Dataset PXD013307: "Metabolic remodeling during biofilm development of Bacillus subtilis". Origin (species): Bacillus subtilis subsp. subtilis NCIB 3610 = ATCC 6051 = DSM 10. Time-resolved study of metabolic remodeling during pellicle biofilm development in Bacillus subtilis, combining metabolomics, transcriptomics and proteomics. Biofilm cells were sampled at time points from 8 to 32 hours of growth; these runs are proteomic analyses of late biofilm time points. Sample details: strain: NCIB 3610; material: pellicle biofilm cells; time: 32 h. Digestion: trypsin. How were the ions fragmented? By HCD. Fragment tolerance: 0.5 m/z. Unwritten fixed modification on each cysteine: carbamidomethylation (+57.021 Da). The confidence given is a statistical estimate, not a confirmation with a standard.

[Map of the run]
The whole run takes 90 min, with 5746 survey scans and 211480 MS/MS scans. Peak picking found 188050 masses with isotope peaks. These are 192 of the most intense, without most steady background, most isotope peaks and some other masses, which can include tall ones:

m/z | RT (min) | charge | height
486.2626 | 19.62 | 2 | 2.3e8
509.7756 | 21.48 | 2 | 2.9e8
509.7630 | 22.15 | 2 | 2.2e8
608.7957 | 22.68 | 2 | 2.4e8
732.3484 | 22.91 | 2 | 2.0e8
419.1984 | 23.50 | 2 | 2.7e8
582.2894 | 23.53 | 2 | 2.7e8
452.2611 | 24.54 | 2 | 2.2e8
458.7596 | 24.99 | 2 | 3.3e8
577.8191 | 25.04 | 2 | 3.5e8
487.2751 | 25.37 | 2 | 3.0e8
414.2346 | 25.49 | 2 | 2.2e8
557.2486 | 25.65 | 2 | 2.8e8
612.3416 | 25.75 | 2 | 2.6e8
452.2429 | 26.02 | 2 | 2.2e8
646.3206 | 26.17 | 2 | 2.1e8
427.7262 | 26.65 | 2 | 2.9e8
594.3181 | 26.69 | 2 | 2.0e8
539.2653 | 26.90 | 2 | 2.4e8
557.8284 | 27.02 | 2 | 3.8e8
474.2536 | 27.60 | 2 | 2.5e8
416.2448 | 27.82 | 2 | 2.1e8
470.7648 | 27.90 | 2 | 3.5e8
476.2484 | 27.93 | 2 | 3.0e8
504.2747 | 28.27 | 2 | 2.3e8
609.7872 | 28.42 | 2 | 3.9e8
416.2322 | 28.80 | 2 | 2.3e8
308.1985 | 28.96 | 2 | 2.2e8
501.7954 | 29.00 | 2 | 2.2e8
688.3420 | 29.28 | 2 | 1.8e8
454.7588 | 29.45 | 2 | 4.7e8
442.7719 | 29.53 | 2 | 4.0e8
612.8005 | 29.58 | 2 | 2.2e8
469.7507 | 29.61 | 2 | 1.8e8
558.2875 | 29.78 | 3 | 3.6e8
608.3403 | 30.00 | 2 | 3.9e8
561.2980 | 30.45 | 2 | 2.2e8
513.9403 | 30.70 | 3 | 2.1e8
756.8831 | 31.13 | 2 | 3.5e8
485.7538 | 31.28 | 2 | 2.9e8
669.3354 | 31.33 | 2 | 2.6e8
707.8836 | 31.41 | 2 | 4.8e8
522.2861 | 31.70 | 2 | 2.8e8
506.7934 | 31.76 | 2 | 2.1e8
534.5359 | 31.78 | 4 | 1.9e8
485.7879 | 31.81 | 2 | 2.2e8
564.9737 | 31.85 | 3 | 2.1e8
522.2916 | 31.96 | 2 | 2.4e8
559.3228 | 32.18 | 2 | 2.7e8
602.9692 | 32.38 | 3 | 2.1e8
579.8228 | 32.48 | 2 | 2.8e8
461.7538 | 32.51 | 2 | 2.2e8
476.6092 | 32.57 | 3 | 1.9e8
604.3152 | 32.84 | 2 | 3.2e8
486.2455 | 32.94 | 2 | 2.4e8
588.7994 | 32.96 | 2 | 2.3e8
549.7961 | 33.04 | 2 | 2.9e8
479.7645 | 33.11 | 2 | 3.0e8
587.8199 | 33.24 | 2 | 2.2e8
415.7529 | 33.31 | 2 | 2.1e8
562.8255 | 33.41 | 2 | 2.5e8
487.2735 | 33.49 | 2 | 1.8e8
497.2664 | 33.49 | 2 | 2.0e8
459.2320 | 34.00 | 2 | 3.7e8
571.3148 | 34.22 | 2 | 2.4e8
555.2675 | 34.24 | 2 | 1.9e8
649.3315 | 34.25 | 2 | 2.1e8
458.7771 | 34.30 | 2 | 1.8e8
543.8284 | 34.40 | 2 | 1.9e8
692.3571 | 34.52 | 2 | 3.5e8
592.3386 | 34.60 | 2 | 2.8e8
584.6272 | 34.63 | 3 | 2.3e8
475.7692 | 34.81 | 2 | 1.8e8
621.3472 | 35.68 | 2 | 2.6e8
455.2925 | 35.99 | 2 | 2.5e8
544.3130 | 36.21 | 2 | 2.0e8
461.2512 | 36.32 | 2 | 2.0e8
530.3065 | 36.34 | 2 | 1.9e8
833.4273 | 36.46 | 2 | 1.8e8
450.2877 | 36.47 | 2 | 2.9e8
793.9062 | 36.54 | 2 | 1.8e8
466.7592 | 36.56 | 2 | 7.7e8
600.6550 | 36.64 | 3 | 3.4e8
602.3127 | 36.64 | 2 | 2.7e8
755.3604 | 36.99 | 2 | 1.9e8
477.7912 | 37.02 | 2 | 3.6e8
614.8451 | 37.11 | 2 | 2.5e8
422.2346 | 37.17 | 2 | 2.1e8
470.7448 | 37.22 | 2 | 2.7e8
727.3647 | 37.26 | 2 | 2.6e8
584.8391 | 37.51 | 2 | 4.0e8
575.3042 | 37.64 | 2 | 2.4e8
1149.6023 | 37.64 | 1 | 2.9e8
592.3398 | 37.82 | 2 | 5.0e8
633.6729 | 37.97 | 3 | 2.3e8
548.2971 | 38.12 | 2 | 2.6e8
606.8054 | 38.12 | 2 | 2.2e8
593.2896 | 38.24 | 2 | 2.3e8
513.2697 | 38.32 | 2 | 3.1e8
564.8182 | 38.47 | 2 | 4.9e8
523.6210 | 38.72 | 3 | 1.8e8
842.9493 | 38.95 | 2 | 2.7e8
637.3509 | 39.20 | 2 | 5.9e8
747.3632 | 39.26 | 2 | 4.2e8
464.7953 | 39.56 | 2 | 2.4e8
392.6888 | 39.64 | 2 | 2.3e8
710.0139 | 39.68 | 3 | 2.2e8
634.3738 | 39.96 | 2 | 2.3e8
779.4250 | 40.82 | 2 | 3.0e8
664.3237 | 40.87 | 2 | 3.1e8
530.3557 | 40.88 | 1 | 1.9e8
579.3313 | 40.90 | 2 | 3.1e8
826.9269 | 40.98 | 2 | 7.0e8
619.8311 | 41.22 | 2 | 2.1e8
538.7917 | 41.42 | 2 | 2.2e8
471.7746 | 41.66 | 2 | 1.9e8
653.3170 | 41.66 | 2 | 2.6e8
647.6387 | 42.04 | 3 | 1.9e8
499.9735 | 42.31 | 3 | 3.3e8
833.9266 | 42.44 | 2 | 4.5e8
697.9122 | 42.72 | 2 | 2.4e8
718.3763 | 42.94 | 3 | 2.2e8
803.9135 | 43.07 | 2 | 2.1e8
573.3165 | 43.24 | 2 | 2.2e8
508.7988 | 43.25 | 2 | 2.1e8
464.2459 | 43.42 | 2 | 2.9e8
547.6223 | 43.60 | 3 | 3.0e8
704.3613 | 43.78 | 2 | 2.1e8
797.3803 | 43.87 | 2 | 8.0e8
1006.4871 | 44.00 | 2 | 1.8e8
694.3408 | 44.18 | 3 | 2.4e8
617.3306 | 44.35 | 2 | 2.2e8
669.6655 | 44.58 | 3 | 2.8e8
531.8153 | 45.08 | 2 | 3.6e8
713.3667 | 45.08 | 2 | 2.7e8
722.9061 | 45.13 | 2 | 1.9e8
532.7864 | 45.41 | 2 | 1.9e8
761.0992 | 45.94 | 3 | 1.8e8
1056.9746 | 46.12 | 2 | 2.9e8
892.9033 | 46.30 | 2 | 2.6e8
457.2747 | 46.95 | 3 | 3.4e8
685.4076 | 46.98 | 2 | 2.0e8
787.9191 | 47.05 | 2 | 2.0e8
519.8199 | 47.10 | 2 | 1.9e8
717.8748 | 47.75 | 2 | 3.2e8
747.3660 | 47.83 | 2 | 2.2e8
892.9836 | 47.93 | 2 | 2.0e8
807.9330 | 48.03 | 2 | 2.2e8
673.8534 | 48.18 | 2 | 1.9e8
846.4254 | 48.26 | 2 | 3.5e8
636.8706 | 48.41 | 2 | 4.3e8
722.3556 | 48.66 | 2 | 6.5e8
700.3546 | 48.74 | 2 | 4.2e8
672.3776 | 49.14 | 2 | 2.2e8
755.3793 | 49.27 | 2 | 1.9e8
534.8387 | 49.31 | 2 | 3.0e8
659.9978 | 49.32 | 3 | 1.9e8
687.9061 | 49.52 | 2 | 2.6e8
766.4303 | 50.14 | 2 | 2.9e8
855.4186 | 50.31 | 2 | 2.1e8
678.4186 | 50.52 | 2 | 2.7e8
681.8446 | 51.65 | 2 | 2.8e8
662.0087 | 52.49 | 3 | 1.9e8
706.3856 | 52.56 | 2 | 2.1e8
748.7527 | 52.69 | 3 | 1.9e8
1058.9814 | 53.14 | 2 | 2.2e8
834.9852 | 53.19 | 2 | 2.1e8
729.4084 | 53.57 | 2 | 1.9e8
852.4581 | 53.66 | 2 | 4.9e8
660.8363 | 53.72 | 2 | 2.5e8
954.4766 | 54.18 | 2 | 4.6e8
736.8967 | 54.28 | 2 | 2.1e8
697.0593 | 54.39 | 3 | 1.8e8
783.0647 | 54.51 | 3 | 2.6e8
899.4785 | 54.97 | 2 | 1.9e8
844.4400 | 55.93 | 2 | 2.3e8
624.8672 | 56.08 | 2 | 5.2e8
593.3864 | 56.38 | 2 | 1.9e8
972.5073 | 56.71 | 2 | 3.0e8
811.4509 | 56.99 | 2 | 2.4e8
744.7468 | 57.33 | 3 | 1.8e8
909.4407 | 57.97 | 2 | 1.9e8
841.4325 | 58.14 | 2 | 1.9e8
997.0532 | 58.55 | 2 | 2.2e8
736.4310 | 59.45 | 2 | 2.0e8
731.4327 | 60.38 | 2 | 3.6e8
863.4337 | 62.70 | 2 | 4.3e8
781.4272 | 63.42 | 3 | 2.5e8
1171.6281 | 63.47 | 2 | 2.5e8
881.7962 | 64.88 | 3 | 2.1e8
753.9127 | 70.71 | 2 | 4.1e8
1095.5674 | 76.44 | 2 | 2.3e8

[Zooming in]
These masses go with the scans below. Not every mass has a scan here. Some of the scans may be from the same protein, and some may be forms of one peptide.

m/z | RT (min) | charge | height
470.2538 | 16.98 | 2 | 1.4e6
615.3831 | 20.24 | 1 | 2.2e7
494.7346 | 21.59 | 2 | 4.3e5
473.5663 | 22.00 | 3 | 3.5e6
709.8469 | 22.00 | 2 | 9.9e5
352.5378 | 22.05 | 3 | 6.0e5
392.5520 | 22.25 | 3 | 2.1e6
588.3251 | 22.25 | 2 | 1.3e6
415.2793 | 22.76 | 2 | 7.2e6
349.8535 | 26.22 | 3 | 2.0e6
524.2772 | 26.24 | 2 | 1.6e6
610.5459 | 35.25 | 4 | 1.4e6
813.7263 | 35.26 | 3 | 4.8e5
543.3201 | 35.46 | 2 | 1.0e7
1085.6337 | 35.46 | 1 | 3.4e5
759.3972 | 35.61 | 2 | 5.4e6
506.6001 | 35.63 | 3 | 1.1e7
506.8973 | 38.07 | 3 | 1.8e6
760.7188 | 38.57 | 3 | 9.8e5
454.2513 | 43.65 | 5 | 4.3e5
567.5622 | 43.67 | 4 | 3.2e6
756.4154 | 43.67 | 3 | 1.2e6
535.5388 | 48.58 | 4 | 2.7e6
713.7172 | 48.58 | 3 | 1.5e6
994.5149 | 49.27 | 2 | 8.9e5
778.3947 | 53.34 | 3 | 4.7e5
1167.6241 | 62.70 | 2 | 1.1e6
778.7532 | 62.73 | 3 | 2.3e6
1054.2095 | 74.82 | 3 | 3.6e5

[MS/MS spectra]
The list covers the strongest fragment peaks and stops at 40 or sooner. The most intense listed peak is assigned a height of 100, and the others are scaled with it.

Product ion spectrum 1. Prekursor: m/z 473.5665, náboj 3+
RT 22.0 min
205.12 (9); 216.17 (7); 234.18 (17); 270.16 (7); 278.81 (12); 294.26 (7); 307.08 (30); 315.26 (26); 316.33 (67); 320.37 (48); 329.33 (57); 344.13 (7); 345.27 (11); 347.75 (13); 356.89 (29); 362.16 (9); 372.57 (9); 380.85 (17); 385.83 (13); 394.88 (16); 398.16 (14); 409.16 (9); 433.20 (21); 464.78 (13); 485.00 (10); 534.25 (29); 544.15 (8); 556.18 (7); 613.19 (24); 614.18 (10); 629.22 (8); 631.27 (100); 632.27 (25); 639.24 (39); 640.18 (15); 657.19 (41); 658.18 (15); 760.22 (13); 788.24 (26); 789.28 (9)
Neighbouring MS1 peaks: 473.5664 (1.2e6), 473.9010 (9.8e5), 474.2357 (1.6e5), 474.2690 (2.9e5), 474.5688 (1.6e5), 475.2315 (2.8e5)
Fragment ions:
mz,ion
631.27,y6
316.33,y6^2
329.33,b5^2
657.19,b5
639.24,b5-H2O
307.08,y6-H2O^2
534.25,y5
788.24,b6
632.27,y6 isotope
433.20,y4
234.18,y2
394.88,b6^2
658.18,b5 isotope
385.83,b6-H2O^2
278.81,b4^2
409.16,b3
789.28,b6 isotope
362.16,y3
205.12,b3^2
629.22,a5
216.17,y2-H2O
294.26,b2
556.18,b4
344.13,y3-H2O
Peptide call: HRDFTMPTAQSK
ID confidence: 99%
Other candidates: none in contention
Protein: Ferri-bacillibactin esterase BesA (besA, O32102)

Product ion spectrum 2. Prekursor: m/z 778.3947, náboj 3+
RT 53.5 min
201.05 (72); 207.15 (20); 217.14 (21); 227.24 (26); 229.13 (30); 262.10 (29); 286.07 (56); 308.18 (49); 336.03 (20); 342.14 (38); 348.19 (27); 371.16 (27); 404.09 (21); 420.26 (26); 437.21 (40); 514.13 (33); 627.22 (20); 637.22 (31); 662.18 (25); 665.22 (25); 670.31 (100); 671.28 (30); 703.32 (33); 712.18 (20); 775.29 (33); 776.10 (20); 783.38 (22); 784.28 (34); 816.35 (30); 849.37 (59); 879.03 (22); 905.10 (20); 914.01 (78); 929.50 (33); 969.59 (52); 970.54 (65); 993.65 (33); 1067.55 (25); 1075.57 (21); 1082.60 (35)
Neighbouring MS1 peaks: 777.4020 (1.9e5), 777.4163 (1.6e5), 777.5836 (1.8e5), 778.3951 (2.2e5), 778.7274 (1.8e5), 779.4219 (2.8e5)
Fragment ions:
mz,ion
670.31,y6
201.05,b2
849.37,y16^2
969.59,y9
1082.60,y10
784.28,b6
993.65,y18^2
775.29,y15^2
703.32,y13^2
637.22,b5
671.28,y6 isotope
262.10,y2
348.19,b3
783.38,y7
336.03,y6^2
Peptide call: AEFCEFSGEGHISVLPVLVSR
ID confidence: 99%
Other candidates: none in contention
Protein: Ferri-bacillibactin esterase BesA (besA, O32102)

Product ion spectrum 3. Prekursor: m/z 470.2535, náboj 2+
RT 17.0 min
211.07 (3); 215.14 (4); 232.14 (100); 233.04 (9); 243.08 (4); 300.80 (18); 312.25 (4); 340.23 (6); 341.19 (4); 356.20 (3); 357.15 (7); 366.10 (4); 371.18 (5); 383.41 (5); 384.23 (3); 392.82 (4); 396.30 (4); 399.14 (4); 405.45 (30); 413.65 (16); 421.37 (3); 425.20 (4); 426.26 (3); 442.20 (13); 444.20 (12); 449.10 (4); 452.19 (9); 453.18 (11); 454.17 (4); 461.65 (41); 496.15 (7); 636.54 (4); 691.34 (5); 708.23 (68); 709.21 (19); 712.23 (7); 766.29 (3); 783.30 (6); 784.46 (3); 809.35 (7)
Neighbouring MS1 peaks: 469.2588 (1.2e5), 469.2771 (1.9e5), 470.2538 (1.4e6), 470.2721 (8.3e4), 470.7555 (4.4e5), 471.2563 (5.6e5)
Fragment ions:
mz,ion
232.14,y2
708.23,b6
461.65,p-H2O^2
709.21,b6 isotope
300.80,y5^2
413.65,y7^2
444.20,y4
496.15,b4
809.35,y7-NH3
712.23,y6-NH3
340.23,b3
691.34,b6-NH3
215.14,y2-NH3
312.25,a3
211.07,b2
Peptide call: LPERPDGR
ID confidence: 99%
Other candidates: none in contention
Protein: Ferri-bacillibactin esterase BesA (besA, O32102)

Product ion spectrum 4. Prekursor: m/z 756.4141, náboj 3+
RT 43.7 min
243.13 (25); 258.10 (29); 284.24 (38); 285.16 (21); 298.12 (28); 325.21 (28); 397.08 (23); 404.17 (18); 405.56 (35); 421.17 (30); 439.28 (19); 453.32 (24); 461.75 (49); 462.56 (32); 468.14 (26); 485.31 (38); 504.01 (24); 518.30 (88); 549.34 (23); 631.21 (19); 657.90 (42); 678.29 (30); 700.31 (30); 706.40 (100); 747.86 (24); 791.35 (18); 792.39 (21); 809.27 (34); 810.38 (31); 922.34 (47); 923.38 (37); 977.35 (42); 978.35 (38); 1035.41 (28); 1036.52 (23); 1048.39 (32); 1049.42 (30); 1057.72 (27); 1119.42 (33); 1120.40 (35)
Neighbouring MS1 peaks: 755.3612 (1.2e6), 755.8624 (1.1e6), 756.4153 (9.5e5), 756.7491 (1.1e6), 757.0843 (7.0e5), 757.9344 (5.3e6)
Fragment ions:
mz,ion
518.30,b9^2
461.75,b8^2
922.34,b8
977.35,y8
485.31,b4
284.24,y2
809.27,b7
1119.42,y10
1048.39,y9
421.17,y3
678.29,y5
1035.41,b9
468.14,b4-NH3
243.13,b2 or b4^2
549.34,y4
792.39,b7-NH3
404.17,y3-NH3
791.35,y6
Peptide call: KNNQPINILLAAGELEQHHK
ID confidence: 99%
Other candidates: none in contention
Protein: Ferri-bacillibactin esterase BesA (besA, O32102)

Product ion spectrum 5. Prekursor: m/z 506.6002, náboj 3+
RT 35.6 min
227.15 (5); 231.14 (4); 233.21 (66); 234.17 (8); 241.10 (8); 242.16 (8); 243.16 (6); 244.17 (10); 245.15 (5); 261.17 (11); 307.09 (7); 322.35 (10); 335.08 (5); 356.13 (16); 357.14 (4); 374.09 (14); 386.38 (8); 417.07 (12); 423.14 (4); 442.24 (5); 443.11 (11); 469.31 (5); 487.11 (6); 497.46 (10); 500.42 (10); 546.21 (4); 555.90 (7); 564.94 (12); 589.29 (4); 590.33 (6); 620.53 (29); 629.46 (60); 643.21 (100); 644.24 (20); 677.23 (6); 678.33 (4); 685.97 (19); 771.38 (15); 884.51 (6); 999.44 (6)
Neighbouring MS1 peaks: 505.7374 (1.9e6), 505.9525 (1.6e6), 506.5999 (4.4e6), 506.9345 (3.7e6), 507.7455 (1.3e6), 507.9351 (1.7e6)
Fragment ions:
mz,ion
643.21,y5
233.21,a2
629.46,y10^2
620.53,y10-H2O^2
644.24,y5 isotope
685.97,y11^2
771.38,y6
374.09,b6^2
564.94,y9^2
417.07,y3
261.17,b2
443.11,y7^2
500.42,y8^2
322.35,y5^2
386.38,y6^2
555.90,y9-H2O^2
884.51,y7
999.44,y8
546.21,y4
Peptide call: FIEEDLKPEIER
ID confidence: 99%
Other candidates: none in contention
Protein: Ferri-bacillibactin esterase BesA (besA, O32102)

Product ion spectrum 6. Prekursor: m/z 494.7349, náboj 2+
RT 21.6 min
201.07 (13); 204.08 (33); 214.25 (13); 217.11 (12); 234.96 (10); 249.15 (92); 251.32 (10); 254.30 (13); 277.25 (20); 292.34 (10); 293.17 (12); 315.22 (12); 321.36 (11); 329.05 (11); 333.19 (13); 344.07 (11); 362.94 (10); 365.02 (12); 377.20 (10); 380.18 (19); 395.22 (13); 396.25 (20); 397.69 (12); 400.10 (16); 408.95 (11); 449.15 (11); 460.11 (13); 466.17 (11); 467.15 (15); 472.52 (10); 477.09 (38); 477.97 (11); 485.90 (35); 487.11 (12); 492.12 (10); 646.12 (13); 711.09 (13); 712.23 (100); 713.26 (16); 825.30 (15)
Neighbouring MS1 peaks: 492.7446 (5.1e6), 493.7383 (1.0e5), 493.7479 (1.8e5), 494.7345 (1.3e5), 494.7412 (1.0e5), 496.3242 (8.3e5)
Fragment ions:
mz,ion
712.23,y6
249.15,a2
485.90,p-H2O^2
204.08,y2
277.25,b2
713.26,y6 isotope
825.30,y7
333.19,y3
315.22,y3-H2O
Peptide call: YLSEYEGK
ID confidence: 55%
Other candidates: none in contention
Protein: Uncharacterized protein YqgN (yqgN, P54491), if the peptide is right

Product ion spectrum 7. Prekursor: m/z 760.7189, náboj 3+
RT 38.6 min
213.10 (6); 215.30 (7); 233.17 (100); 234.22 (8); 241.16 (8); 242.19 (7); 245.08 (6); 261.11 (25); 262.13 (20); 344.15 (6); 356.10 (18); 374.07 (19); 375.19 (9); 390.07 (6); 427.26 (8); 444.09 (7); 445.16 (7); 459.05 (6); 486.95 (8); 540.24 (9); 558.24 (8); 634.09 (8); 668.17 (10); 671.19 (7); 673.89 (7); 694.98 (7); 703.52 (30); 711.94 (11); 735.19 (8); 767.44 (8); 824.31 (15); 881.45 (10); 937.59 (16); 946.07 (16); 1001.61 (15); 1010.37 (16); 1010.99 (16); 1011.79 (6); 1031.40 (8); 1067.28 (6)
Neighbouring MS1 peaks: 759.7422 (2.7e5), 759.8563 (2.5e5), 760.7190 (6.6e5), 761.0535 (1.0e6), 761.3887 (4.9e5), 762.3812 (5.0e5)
Relative to scan 5, this peptide measures about 762.36 Da heavier. The peaks in common include that scan's b2. Shifted by that mass, divided by the ion's charge: that scan's y5^2 to 703.52 (y11^2 here), y6^2 to 767.44 (y12^2 here), y7^2 to 824.31 (y13^2 here), y8^2 to 881.45 (y14^2 here), y9^2 to 946.07 (y15^2 here).
Fragment ions:
mz,ion
233.17,a2
703.52,y11^2
261.11,b2
262.13,y2
1010.99,y16^2
937.59,y7 or y15-NH3^2
946.07,y15^2
824.31,y13^2
711.94,y17^3 or b17^3
881.45,y14^2
375.19,y3
767.44,y12^2
634.09,b5
486.95,b8^2
245.08,y2-NH3
390.07,b3
Peptide call: FIEEDLKPEIERDYQIDK
ID confidence: 99%
Other candidates: none in contention
Protein: Ferri-bacillibactin esterase BesA (besA, O32102)

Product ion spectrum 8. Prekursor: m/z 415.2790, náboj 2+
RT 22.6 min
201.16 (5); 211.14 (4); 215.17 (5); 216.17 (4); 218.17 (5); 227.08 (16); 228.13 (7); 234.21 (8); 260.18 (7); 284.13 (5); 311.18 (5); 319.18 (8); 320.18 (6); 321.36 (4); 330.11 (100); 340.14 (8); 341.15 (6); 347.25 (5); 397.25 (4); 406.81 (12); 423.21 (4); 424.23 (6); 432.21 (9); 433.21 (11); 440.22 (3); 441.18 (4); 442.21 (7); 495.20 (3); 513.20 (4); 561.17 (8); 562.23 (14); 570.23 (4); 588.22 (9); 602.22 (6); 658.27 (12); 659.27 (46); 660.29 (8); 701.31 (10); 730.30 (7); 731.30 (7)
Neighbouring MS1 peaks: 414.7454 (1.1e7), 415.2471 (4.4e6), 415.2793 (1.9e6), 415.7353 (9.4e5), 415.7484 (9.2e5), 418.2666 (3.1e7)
Fragment ions: none made
Peptide call: unknown

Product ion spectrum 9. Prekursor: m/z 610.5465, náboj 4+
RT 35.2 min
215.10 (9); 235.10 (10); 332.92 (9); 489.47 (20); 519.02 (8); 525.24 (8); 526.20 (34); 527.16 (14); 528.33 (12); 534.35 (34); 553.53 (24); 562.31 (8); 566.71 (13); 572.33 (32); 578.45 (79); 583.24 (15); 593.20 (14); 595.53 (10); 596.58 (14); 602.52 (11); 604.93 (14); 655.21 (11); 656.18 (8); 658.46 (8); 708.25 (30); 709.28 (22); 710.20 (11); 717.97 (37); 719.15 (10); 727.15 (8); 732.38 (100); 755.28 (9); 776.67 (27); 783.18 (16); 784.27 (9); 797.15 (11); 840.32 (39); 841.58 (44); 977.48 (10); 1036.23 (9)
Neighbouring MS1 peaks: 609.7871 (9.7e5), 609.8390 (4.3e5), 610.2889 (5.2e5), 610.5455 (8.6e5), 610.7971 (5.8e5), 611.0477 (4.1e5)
Fragment ions:
mz,ion
840.32,y8
526.20,y4
708.25,b6
783.18,y7
593.20,b5
527.16,y4 isotope
655.21,y5
602.52,y11^2
235.10,y3^2
977.48,y9 or b18-NH3^2
595.53,b16^3
784.27,y7 isotope
658.46,b11-H2O^2
Peptide call: LPERPDGREWPEHGGAEGFFR
ID confidence: 99%
Other candidates: none in contention
Protein: Ferri-bacillibactin esterase BesA (besA, O32102)

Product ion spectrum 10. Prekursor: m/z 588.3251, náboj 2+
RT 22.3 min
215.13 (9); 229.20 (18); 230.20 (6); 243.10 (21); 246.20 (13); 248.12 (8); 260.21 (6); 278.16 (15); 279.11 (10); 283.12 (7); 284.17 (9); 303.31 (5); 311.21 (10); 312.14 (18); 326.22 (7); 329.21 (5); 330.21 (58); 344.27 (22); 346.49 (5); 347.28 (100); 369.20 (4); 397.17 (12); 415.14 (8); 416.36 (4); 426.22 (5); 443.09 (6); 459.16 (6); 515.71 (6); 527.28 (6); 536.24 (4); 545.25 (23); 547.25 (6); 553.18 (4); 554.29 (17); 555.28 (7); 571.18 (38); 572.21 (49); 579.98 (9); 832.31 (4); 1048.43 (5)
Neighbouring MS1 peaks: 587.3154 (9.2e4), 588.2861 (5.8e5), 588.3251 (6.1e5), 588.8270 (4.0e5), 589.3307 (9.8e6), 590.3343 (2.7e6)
Fragment ions:
mz,ion
344.27,y3-NH3
248.12,y2
547.25,y5
Peptide call: KTDHFVSLTK
ID confidence: 70%
Other candidates: none in contention
Protein: Ferri-bacillibactin esterase BesA (besA, O32102), if the peptide is right

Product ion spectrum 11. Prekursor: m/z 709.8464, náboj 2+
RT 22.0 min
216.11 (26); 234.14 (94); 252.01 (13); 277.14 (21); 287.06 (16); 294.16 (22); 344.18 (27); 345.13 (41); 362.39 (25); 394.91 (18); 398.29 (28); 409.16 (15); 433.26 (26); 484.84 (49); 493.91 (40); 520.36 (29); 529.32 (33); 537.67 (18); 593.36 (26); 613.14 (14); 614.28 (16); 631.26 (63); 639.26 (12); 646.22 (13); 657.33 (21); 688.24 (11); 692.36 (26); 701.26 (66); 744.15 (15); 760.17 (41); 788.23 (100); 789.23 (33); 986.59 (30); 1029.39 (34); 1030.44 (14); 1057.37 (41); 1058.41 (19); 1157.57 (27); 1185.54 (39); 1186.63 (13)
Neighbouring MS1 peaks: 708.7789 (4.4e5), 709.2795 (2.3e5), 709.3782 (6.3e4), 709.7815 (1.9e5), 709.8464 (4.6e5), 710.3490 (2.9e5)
The same neutral mass as scan 1, at another charge and at about the same time. Recurring here: scan 1's b3, b5, b6, b6^2, y2, y3, y4 and y6.
Fragment ions:
mz,ion
788.23,b6
234.14,y2
701.26,p-H2O^2
631.26,y6
1057.37,b9
493.91,b8^2
1185.54,b10
529.32,b9^2
789.23,b6 isotope
986.59,b8
344.18,y3-H2O
1157.57,a10
433.26,y4
216.11,y2-H2O
593.36,b10^2
362.39,y3
294.16,b2
277.14,b2-NH3
657.33,b5
1058.41,b9 isotope
394.91,b6^2
614.28,y6-NH3
409.16,b3
1186.63,b10 isotope
639.26,b5-H2O
Peptide call: HRDFTMPTAQSK
ID confidence: 99%
Other candidates: none in contention
Protein: Ferri-bacillibactin esterase BesA (besA, O32102)

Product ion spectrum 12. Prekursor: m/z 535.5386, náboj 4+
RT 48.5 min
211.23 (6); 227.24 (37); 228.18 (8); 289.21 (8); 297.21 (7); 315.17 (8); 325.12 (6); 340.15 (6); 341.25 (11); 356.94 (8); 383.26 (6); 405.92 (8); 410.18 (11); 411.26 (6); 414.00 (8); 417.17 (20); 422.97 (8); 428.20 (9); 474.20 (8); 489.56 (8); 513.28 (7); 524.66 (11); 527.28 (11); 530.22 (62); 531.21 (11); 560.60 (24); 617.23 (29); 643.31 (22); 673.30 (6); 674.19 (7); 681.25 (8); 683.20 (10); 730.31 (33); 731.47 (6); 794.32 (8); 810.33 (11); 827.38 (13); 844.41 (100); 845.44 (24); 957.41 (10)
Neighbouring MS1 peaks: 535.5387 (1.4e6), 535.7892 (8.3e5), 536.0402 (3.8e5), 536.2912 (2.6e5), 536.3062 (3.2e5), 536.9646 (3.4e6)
Against scan 4, the neutral mass is about 128.10 Da lighter. Shifted by that mass: scan 4's b4 to 356.94 (b3 here), b7 to 681.25 (b6 here), b8 to 794.32 (b7 here).
Fragment ions:
mz,ion
730.31,y13^2
617.23,y11^2
560.60,y10^2
524.66,y9^2
356.94,b3
489.56,y8^2
794.32,b7
681.25,b6
673.30,y12^2
Peptide call: NNQPINILLAAGELEQHHK
ID confidence: 99%
Other candidates: none in contention
Protein: Ferri-bacillibactin esterase BesA (besA, O32102)

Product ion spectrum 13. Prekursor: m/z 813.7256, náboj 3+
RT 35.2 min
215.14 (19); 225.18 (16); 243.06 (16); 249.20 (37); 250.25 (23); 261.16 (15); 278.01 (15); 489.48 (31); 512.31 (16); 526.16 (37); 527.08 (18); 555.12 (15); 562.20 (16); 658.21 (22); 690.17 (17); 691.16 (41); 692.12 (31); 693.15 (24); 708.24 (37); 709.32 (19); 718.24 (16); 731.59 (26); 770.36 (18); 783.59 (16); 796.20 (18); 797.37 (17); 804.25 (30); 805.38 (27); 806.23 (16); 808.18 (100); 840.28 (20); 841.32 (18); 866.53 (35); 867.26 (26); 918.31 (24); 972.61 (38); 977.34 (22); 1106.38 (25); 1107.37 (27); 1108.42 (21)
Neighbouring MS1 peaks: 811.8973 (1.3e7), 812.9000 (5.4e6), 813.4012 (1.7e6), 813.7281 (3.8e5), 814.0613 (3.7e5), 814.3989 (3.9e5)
Same neutral mass as scan 9, at another charge and at about the same time. The peaks in common include scan 9's b6, y4 and y8.
Fragment ions:
mz,ion
691.16,b6-NH3
972.61,y17^2
526.16,y4
708.24,b6
866.53,y15^2
489.48,y9^2
1106.38,y10
977.34,y9
840.28,y8
709.32,b6 isotope
527.08,y4 isotope
690.17,b6-H2O
Peptide call: LPERPDGREWPEHGGAEGFFR
ID confidence: 90%
Other candidates: none in contention
Protein: Ferri-bacillibactin esterase BesA (besA, O32102)

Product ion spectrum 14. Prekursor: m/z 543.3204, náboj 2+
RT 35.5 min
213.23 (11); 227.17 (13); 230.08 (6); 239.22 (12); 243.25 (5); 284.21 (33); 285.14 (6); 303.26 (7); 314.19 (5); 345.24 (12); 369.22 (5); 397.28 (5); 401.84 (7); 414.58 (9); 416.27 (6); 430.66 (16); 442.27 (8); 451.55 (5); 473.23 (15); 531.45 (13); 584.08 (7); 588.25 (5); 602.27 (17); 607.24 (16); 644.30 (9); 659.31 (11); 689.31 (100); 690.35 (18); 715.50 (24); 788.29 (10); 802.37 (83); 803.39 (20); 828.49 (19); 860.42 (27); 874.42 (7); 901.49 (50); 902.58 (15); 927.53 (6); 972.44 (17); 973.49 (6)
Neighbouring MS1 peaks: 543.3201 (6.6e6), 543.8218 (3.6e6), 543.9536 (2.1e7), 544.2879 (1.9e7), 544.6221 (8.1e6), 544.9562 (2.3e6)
Fragment ions:
mz,ion
689.31,y6
802.37,y7
901.49,y8
284.21,b3
803.39,y7 isotope
690.35,y6 isotope
972.44,y9
602.27,y5
473.23,y4
902.58,y8 isotope
345.24,y3 or y6^2
442.27,y8-H2O^2
401.84,y7^2
973.49,y9 isotope
369.22,a4
397.28,b4
Peptide call: LAVLSEQGIR
ID confidence: 99%
Other candidates: none in contention
Protein: Ferri-bacillibactin esterase BesA (besA, O32102)

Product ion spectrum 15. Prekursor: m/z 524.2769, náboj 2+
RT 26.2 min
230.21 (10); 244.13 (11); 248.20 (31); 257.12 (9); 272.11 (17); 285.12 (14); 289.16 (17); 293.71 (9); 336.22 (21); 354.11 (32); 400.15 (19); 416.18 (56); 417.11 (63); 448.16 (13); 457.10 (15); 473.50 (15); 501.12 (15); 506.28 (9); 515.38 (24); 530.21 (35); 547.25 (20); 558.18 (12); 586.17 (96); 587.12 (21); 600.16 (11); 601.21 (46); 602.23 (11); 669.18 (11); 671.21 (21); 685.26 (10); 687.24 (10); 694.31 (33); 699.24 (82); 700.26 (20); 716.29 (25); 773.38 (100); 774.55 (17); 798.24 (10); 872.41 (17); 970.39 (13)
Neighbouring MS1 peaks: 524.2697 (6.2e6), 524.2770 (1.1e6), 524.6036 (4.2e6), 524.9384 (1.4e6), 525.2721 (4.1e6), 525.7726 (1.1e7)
Fragment ions:
mz,ion
416.18,y7^2
530.21,y5-NH3
694.31,y6
354.11,b3
248.20,y2
515.38,p-H2O^2
547.25,y5
501.12,b4
448.16,y4
669.18,b6-H2O
600.16,b5
687.24,b6
Peptide call: TDHFVSLTK
ID confidence: 99%
Other candidates: none in contention
Protein: Ferri-bacillibactin esterase BesA (besA, O32102)

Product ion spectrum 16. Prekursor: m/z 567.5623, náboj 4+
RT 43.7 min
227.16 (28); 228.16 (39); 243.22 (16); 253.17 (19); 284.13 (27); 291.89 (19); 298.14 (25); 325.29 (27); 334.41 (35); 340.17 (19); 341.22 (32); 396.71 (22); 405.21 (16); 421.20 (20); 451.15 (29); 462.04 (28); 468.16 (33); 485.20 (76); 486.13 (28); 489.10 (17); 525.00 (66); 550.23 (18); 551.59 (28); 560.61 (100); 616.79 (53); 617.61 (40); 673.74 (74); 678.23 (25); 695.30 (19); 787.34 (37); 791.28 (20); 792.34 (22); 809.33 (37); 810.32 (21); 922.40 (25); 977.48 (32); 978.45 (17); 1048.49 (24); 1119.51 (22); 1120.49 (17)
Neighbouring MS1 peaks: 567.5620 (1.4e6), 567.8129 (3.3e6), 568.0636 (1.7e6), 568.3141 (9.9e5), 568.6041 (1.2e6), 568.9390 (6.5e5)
Same neutral mass as scan 4, at another charge and at about the same time. The peaks in common include scan 4's b8, b8^2, y2, y3, y5, y8, y9 and y10.
Fragment ions:
mz,ion
560.61,y10^2
485.20,b4
673.74,y12^2
525.00,y14^3 or y9^2
616.79,y11^2
787.34,y14^2
809.33,b7
468.16,b4-NH3
977.48,y8
462.04,b8^2
486.13,b4 isotope
284.13,y2
922.40,b8
678.23,y5
1048.49,y9
1119.51,y10
792.34,b7-NH3
810.32,b7 isotope
421.20,y3
695.30,b6
291.89,b5^2
978.45,y8 isotope
1120.49,y10 isotope
405.21,b7^2
243.22,b4^2 or b2
Peptide call: KNNQPINILLAAGELEQHHK
ID confidence: 99%
Other candidates: none in contention
Protein: Ferri-bacillibactin esterase BesA (besA, O32102)

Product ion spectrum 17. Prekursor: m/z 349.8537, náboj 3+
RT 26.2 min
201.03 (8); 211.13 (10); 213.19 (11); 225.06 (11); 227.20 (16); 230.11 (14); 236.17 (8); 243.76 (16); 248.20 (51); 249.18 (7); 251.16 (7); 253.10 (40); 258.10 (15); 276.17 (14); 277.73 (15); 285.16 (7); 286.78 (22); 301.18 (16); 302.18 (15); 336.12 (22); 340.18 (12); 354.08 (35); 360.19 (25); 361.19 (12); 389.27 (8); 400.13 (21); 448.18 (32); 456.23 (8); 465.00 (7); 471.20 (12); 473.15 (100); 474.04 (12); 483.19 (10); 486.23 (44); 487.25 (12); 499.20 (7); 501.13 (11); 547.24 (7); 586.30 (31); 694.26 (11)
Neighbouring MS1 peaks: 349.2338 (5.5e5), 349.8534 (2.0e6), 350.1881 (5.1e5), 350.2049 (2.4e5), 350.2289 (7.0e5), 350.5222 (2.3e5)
The same neutral mass as scan 15, in a different charge state and at about the same time. Shared peaks include that scan's b3, b4, y2, y4, y5 and y6.
Fragment ions:
mz,ion
248.20,y2
354.08,b3
448.18,y4
336.12,b3-H2O
230.11,y2-H2O
361.19,y3
501.13,b4
694.26,y6
225.06,y4^2
483.19,b4-H2O
251.16,b4^2
547.24,y5
Peptide call: TDHFVSLTK
ID confidence: 99%
Other candidates: none in contention
Protein: Ferri-bacillibactin esterase BesA (besA, O32102)

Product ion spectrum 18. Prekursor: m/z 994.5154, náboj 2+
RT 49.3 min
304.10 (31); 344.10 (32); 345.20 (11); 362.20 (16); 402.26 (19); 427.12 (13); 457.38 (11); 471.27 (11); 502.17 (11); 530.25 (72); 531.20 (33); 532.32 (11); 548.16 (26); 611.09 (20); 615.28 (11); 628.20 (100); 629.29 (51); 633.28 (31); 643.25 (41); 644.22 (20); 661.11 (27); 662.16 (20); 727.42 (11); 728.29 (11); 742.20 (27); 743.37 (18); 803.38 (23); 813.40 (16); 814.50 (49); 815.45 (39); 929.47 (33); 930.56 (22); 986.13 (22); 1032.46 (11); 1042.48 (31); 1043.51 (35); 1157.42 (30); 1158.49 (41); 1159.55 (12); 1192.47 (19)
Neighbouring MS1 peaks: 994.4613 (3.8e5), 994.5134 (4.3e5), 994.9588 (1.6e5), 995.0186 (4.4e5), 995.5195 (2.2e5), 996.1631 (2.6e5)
Fragment ions: none made
Peptide call: unknown

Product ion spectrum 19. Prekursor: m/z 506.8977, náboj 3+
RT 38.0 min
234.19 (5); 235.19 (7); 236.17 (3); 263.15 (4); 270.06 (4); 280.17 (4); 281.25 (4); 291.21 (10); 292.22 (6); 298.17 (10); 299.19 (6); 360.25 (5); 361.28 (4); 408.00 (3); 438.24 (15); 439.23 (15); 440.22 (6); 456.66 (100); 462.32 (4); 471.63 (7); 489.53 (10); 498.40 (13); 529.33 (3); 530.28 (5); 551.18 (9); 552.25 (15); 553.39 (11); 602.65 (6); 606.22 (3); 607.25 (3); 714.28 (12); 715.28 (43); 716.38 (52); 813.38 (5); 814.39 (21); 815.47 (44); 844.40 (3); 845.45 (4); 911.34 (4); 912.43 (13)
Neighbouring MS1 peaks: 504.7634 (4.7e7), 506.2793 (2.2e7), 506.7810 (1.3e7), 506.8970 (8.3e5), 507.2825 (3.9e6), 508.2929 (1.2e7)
Fragment ions:
mz,ion
298.17,b2-H2O
489.53,y9^2
235.19,y3^2
Peptide call: EWPEHGGAEGFFR
ID confidence: 60%
Other candidates: none in contention
Protein: Ferri-bacillibactin esterase BesA (besA, O32102), if the peptide is right

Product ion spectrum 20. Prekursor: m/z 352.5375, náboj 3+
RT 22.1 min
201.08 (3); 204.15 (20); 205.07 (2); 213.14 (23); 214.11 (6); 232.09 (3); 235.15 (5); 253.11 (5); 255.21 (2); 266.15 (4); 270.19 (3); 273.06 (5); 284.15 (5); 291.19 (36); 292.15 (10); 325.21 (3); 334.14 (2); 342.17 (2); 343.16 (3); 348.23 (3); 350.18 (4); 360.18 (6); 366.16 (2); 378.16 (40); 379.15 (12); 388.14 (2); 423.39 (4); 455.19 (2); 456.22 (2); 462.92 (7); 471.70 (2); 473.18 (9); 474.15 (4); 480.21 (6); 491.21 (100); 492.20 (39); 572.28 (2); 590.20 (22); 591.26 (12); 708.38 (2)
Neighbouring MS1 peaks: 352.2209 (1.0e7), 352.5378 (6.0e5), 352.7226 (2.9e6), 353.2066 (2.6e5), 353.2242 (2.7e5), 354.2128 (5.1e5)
Fragment ions:
mz,ion
480.21,y4
284.15,y2
423.39,y7^2
266.15,y2-H2O
348.23,b3
455.19,b8^2
708.38,y6
366.16,y3-NH3
471.70,y8^2
Peptide call: LPHDIPVHK
ID confidence: 90%
Other candidates: none in contention
Protein: Uncharacterized protein YqgN (yqgN, P54491)

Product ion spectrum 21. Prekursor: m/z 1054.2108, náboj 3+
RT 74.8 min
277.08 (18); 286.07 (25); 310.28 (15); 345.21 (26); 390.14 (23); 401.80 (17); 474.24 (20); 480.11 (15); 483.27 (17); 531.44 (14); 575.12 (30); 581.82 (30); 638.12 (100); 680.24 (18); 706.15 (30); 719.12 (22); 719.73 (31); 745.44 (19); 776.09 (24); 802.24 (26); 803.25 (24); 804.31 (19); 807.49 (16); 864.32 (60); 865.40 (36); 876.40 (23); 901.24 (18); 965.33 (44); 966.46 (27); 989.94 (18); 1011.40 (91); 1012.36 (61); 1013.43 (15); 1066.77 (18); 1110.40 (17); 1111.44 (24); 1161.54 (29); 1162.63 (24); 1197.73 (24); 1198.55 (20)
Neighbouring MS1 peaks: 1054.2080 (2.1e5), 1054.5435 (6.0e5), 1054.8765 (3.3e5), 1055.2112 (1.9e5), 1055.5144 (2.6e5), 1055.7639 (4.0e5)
Fragment ions:
mz,ion
1011.40,y9
1012.36,y9 isotope
864.32,y8
965.33,b10
865.40,y8 isotope
706.15,y6
575.12,y5
1161.54,b12
966.46,b10 isotope
345.21,y3
802.24,b9
286.07,b3
1197.73,y11
776.09,b15^2
1162.63,b12 isotope
474.24,y4
1198.55,y11 isotope
745.44,b8
1066.77,b21-H2O^2
401.80,b9^2
483.27,b10^2
1110.40,y10
807.49,y7
480.11,b5
Peptide call: PSTPPPPAGYPVIYLLDANSVFGTMTEAVR
ID confidence: 99%
Other candidates: none in contention
Protein: Ferri-bacillibactin esterase BesA (besA, O32102)

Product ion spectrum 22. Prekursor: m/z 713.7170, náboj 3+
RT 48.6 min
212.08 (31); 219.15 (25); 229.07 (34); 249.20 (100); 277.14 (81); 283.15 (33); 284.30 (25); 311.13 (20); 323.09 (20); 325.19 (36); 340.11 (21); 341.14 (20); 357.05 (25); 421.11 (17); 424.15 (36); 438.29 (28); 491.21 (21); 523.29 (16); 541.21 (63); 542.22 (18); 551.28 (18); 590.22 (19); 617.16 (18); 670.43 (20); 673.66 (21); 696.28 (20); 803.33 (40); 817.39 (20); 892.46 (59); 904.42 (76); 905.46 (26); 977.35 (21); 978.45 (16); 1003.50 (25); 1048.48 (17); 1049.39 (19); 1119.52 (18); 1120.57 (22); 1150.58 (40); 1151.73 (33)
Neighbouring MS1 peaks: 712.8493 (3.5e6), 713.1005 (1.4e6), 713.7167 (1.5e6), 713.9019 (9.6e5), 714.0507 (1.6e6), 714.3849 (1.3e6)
Same neutral mass as scan 12, at another charge and at about the same time. Shared peaks include scan 12's b3, y11^2 and y12^2.
Fragment ions:
mz,ion
892.46,y16^2
229.07,b2
212.08,b2-NH3
357.05,b3
340.11,b3-NH3 or y5^2
977.35,y8
673.66,y12^2
1119.52,y10
551.28,y10-H2O^2
617.16,y11^2
1048.48,y9
421.11,y3
978.45,y8 isotope
Peptide call: NNQPINILLAAGELEQHHK
ID confidence: 99%
Other candidates: none in contention
Protein: Ferri-bacillibactin esterase BesA (besA, O32102)

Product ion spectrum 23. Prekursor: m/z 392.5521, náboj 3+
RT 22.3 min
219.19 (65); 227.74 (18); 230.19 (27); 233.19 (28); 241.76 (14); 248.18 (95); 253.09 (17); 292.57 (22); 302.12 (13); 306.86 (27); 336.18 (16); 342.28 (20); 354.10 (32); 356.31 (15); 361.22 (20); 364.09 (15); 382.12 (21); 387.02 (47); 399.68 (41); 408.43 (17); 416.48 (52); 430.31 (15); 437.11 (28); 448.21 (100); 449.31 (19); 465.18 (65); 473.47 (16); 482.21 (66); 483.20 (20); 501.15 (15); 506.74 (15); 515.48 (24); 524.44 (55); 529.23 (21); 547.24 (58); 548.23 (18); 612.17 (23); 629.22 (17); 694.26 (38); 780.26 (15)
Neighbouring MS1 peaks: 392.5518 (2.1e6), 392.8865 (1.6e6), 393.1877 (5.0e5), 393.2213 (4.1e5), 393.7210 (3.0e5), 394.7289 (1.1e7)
Compared with scan 17, the neutral mass is about 128.10 Da heavier. The peaks in common include scan 17's y2, y3, y4, y5 and y6. Moved by the same mass: that scan's b3 to 482.21 (b4 here), b4 to 629.22 (b5 here).
Fragment ions:
mz,ion
448.21,y4
248.18,y2
482.21,b4
465.18,b8^2 or b4-NH3
547.24,y5
524.44,y9^2
416.48,y7^2
694.26,y6
230.19,b2 or y2-H2O
515.48,b9^2 or y9-H2O^2
483.20,b4 isotope
361.22,y3
449.31,y4 isotope
548.23,y5 isotope
408.43,b7^2
629.22,b5
241.76,b4^2
Peptide call: KTDHFVSLTK
ID confidence: 99%
Other candidates: none in contention
Protein: Ferri-bacillibactin esterase BesA (besA, O32102)

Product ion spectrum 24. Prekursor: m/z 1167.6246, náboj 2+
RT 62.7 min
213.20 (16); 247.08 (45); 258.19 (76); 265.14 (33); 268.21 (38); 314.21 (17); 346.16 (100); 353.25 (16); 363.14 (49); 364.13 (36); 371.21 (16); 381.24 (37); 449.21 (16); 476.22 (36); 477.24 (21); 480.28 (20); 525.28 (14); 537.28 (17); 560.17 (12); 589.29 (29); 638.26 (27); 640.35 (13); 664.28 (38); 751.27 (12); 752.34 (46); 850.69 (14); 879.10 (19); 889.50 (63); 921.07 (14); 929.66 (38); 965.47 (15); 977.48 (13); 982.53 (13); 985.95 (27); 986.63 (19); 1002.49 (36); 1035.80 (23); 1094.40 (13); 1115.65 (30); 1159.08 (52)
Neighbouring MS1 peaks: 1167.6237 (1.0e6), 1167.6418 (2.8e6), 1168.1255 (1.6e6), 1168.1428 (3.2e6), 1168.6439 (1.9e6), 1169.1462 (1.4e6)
Fragment ions:
mz,ion
258.19,b3
889.50,b10-H2O
664.28,y6
1002.49,b11-H2O
638.26,b7
353.25,b4-H2O
371.21,b4
965.47,y9
850.69,b9
1094.40,y10
982.53,y19^2
751.27,b8
Peptide call: TGVIPAVIVGIGYETAEPFSSAR
ID confidence: 90%
Other candidates: none in contention
Protein: Ferri-bacillibactin esterase BesA (besA, O32102)

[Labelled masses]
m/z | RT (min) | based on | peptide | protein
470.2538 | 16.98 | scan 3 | LPERPDGR | besA
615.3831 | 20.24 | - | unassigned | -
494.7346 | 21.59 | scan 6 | YLSEYEGK (uncertain) | yqgN, if the peptide is right
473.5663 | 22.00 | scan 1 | HRDFTMPTAQSK | besA
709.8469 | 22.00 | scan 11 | HRDFTMPTAQSK | besA
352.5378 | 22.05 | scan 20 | LPHDIPVHK | yqgN
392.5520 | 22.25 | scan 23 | KTDHFVSLTK | besA
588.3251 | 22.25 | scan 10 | KTDHFVSLTK (uncertain) | besA, if the peptide is right
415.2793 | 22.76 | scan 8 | unassigned | -
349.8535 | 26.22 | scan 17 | TDHFVSLTK | besA
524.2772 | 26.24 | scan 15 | TDHFVSLTK | besA
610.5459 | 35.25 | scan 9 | LPERPDGREWPEHGGAEGFFR | besA
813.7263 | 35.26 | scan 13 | LPERPDGREWPEHGGAEGFFR | besA
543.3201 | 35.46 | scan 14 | LAVLSEQGIR | besA
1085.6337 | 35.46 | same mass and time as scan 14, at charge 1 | LAVLSEQGIR | besA
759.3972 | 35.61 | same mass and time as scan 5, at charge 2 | FIEEDLKPEIER | besA
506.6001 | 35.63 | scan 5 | FIEEDLKPEIER | besA
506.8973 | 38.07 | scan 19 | EWPEHGGAEGFFR (uncertain) | besA, if the peptide is right
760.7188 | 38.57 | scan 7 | FIEEDLKPEIERDYQIDK | besA
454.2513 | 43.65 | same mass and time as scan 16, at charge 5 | KNNQPINILLAAGELEQHHK | besA
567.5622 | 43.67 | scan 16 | KNNQPINILLAAGELEQHHK | besA
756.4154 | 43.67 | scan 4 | KNNQPINILLAAGELEQHHK | besA
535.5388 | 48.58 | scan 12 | NNQPINILLAAGELEQHHK | besA
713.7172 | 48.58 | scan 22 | NNQPINILLAAGELEQHHK | besA
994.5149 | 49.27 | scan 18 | unassigned | -
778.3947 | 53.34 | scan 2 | AEFCEFSGEGHISVLPVLVSR | besA
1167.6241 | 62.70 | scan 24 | TGVIPAVIVGIGYETAEPFSSAR | besA
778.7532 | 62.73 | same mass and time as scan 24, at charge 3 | TGVIPAVIVGIGYETAEPFSSAR | besA
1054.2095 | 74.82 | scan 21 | PSTPPPPAGYPVIYLLDANSVFGTMTEAVR | besA

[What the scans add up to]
- Scans 1, 2, 3, 4, 5, 7, 9, 11, 12, 13, 14, 15, 16, 17, 21, 22, 23 and 24: 13 peptides of Ferri-bacillibactin esterase BesA (besA, O32102). These scans cover residues 43-72, 81-154, 200-229 and 243-273 of its 289 residues. Scans 10 and 19 may belong here too.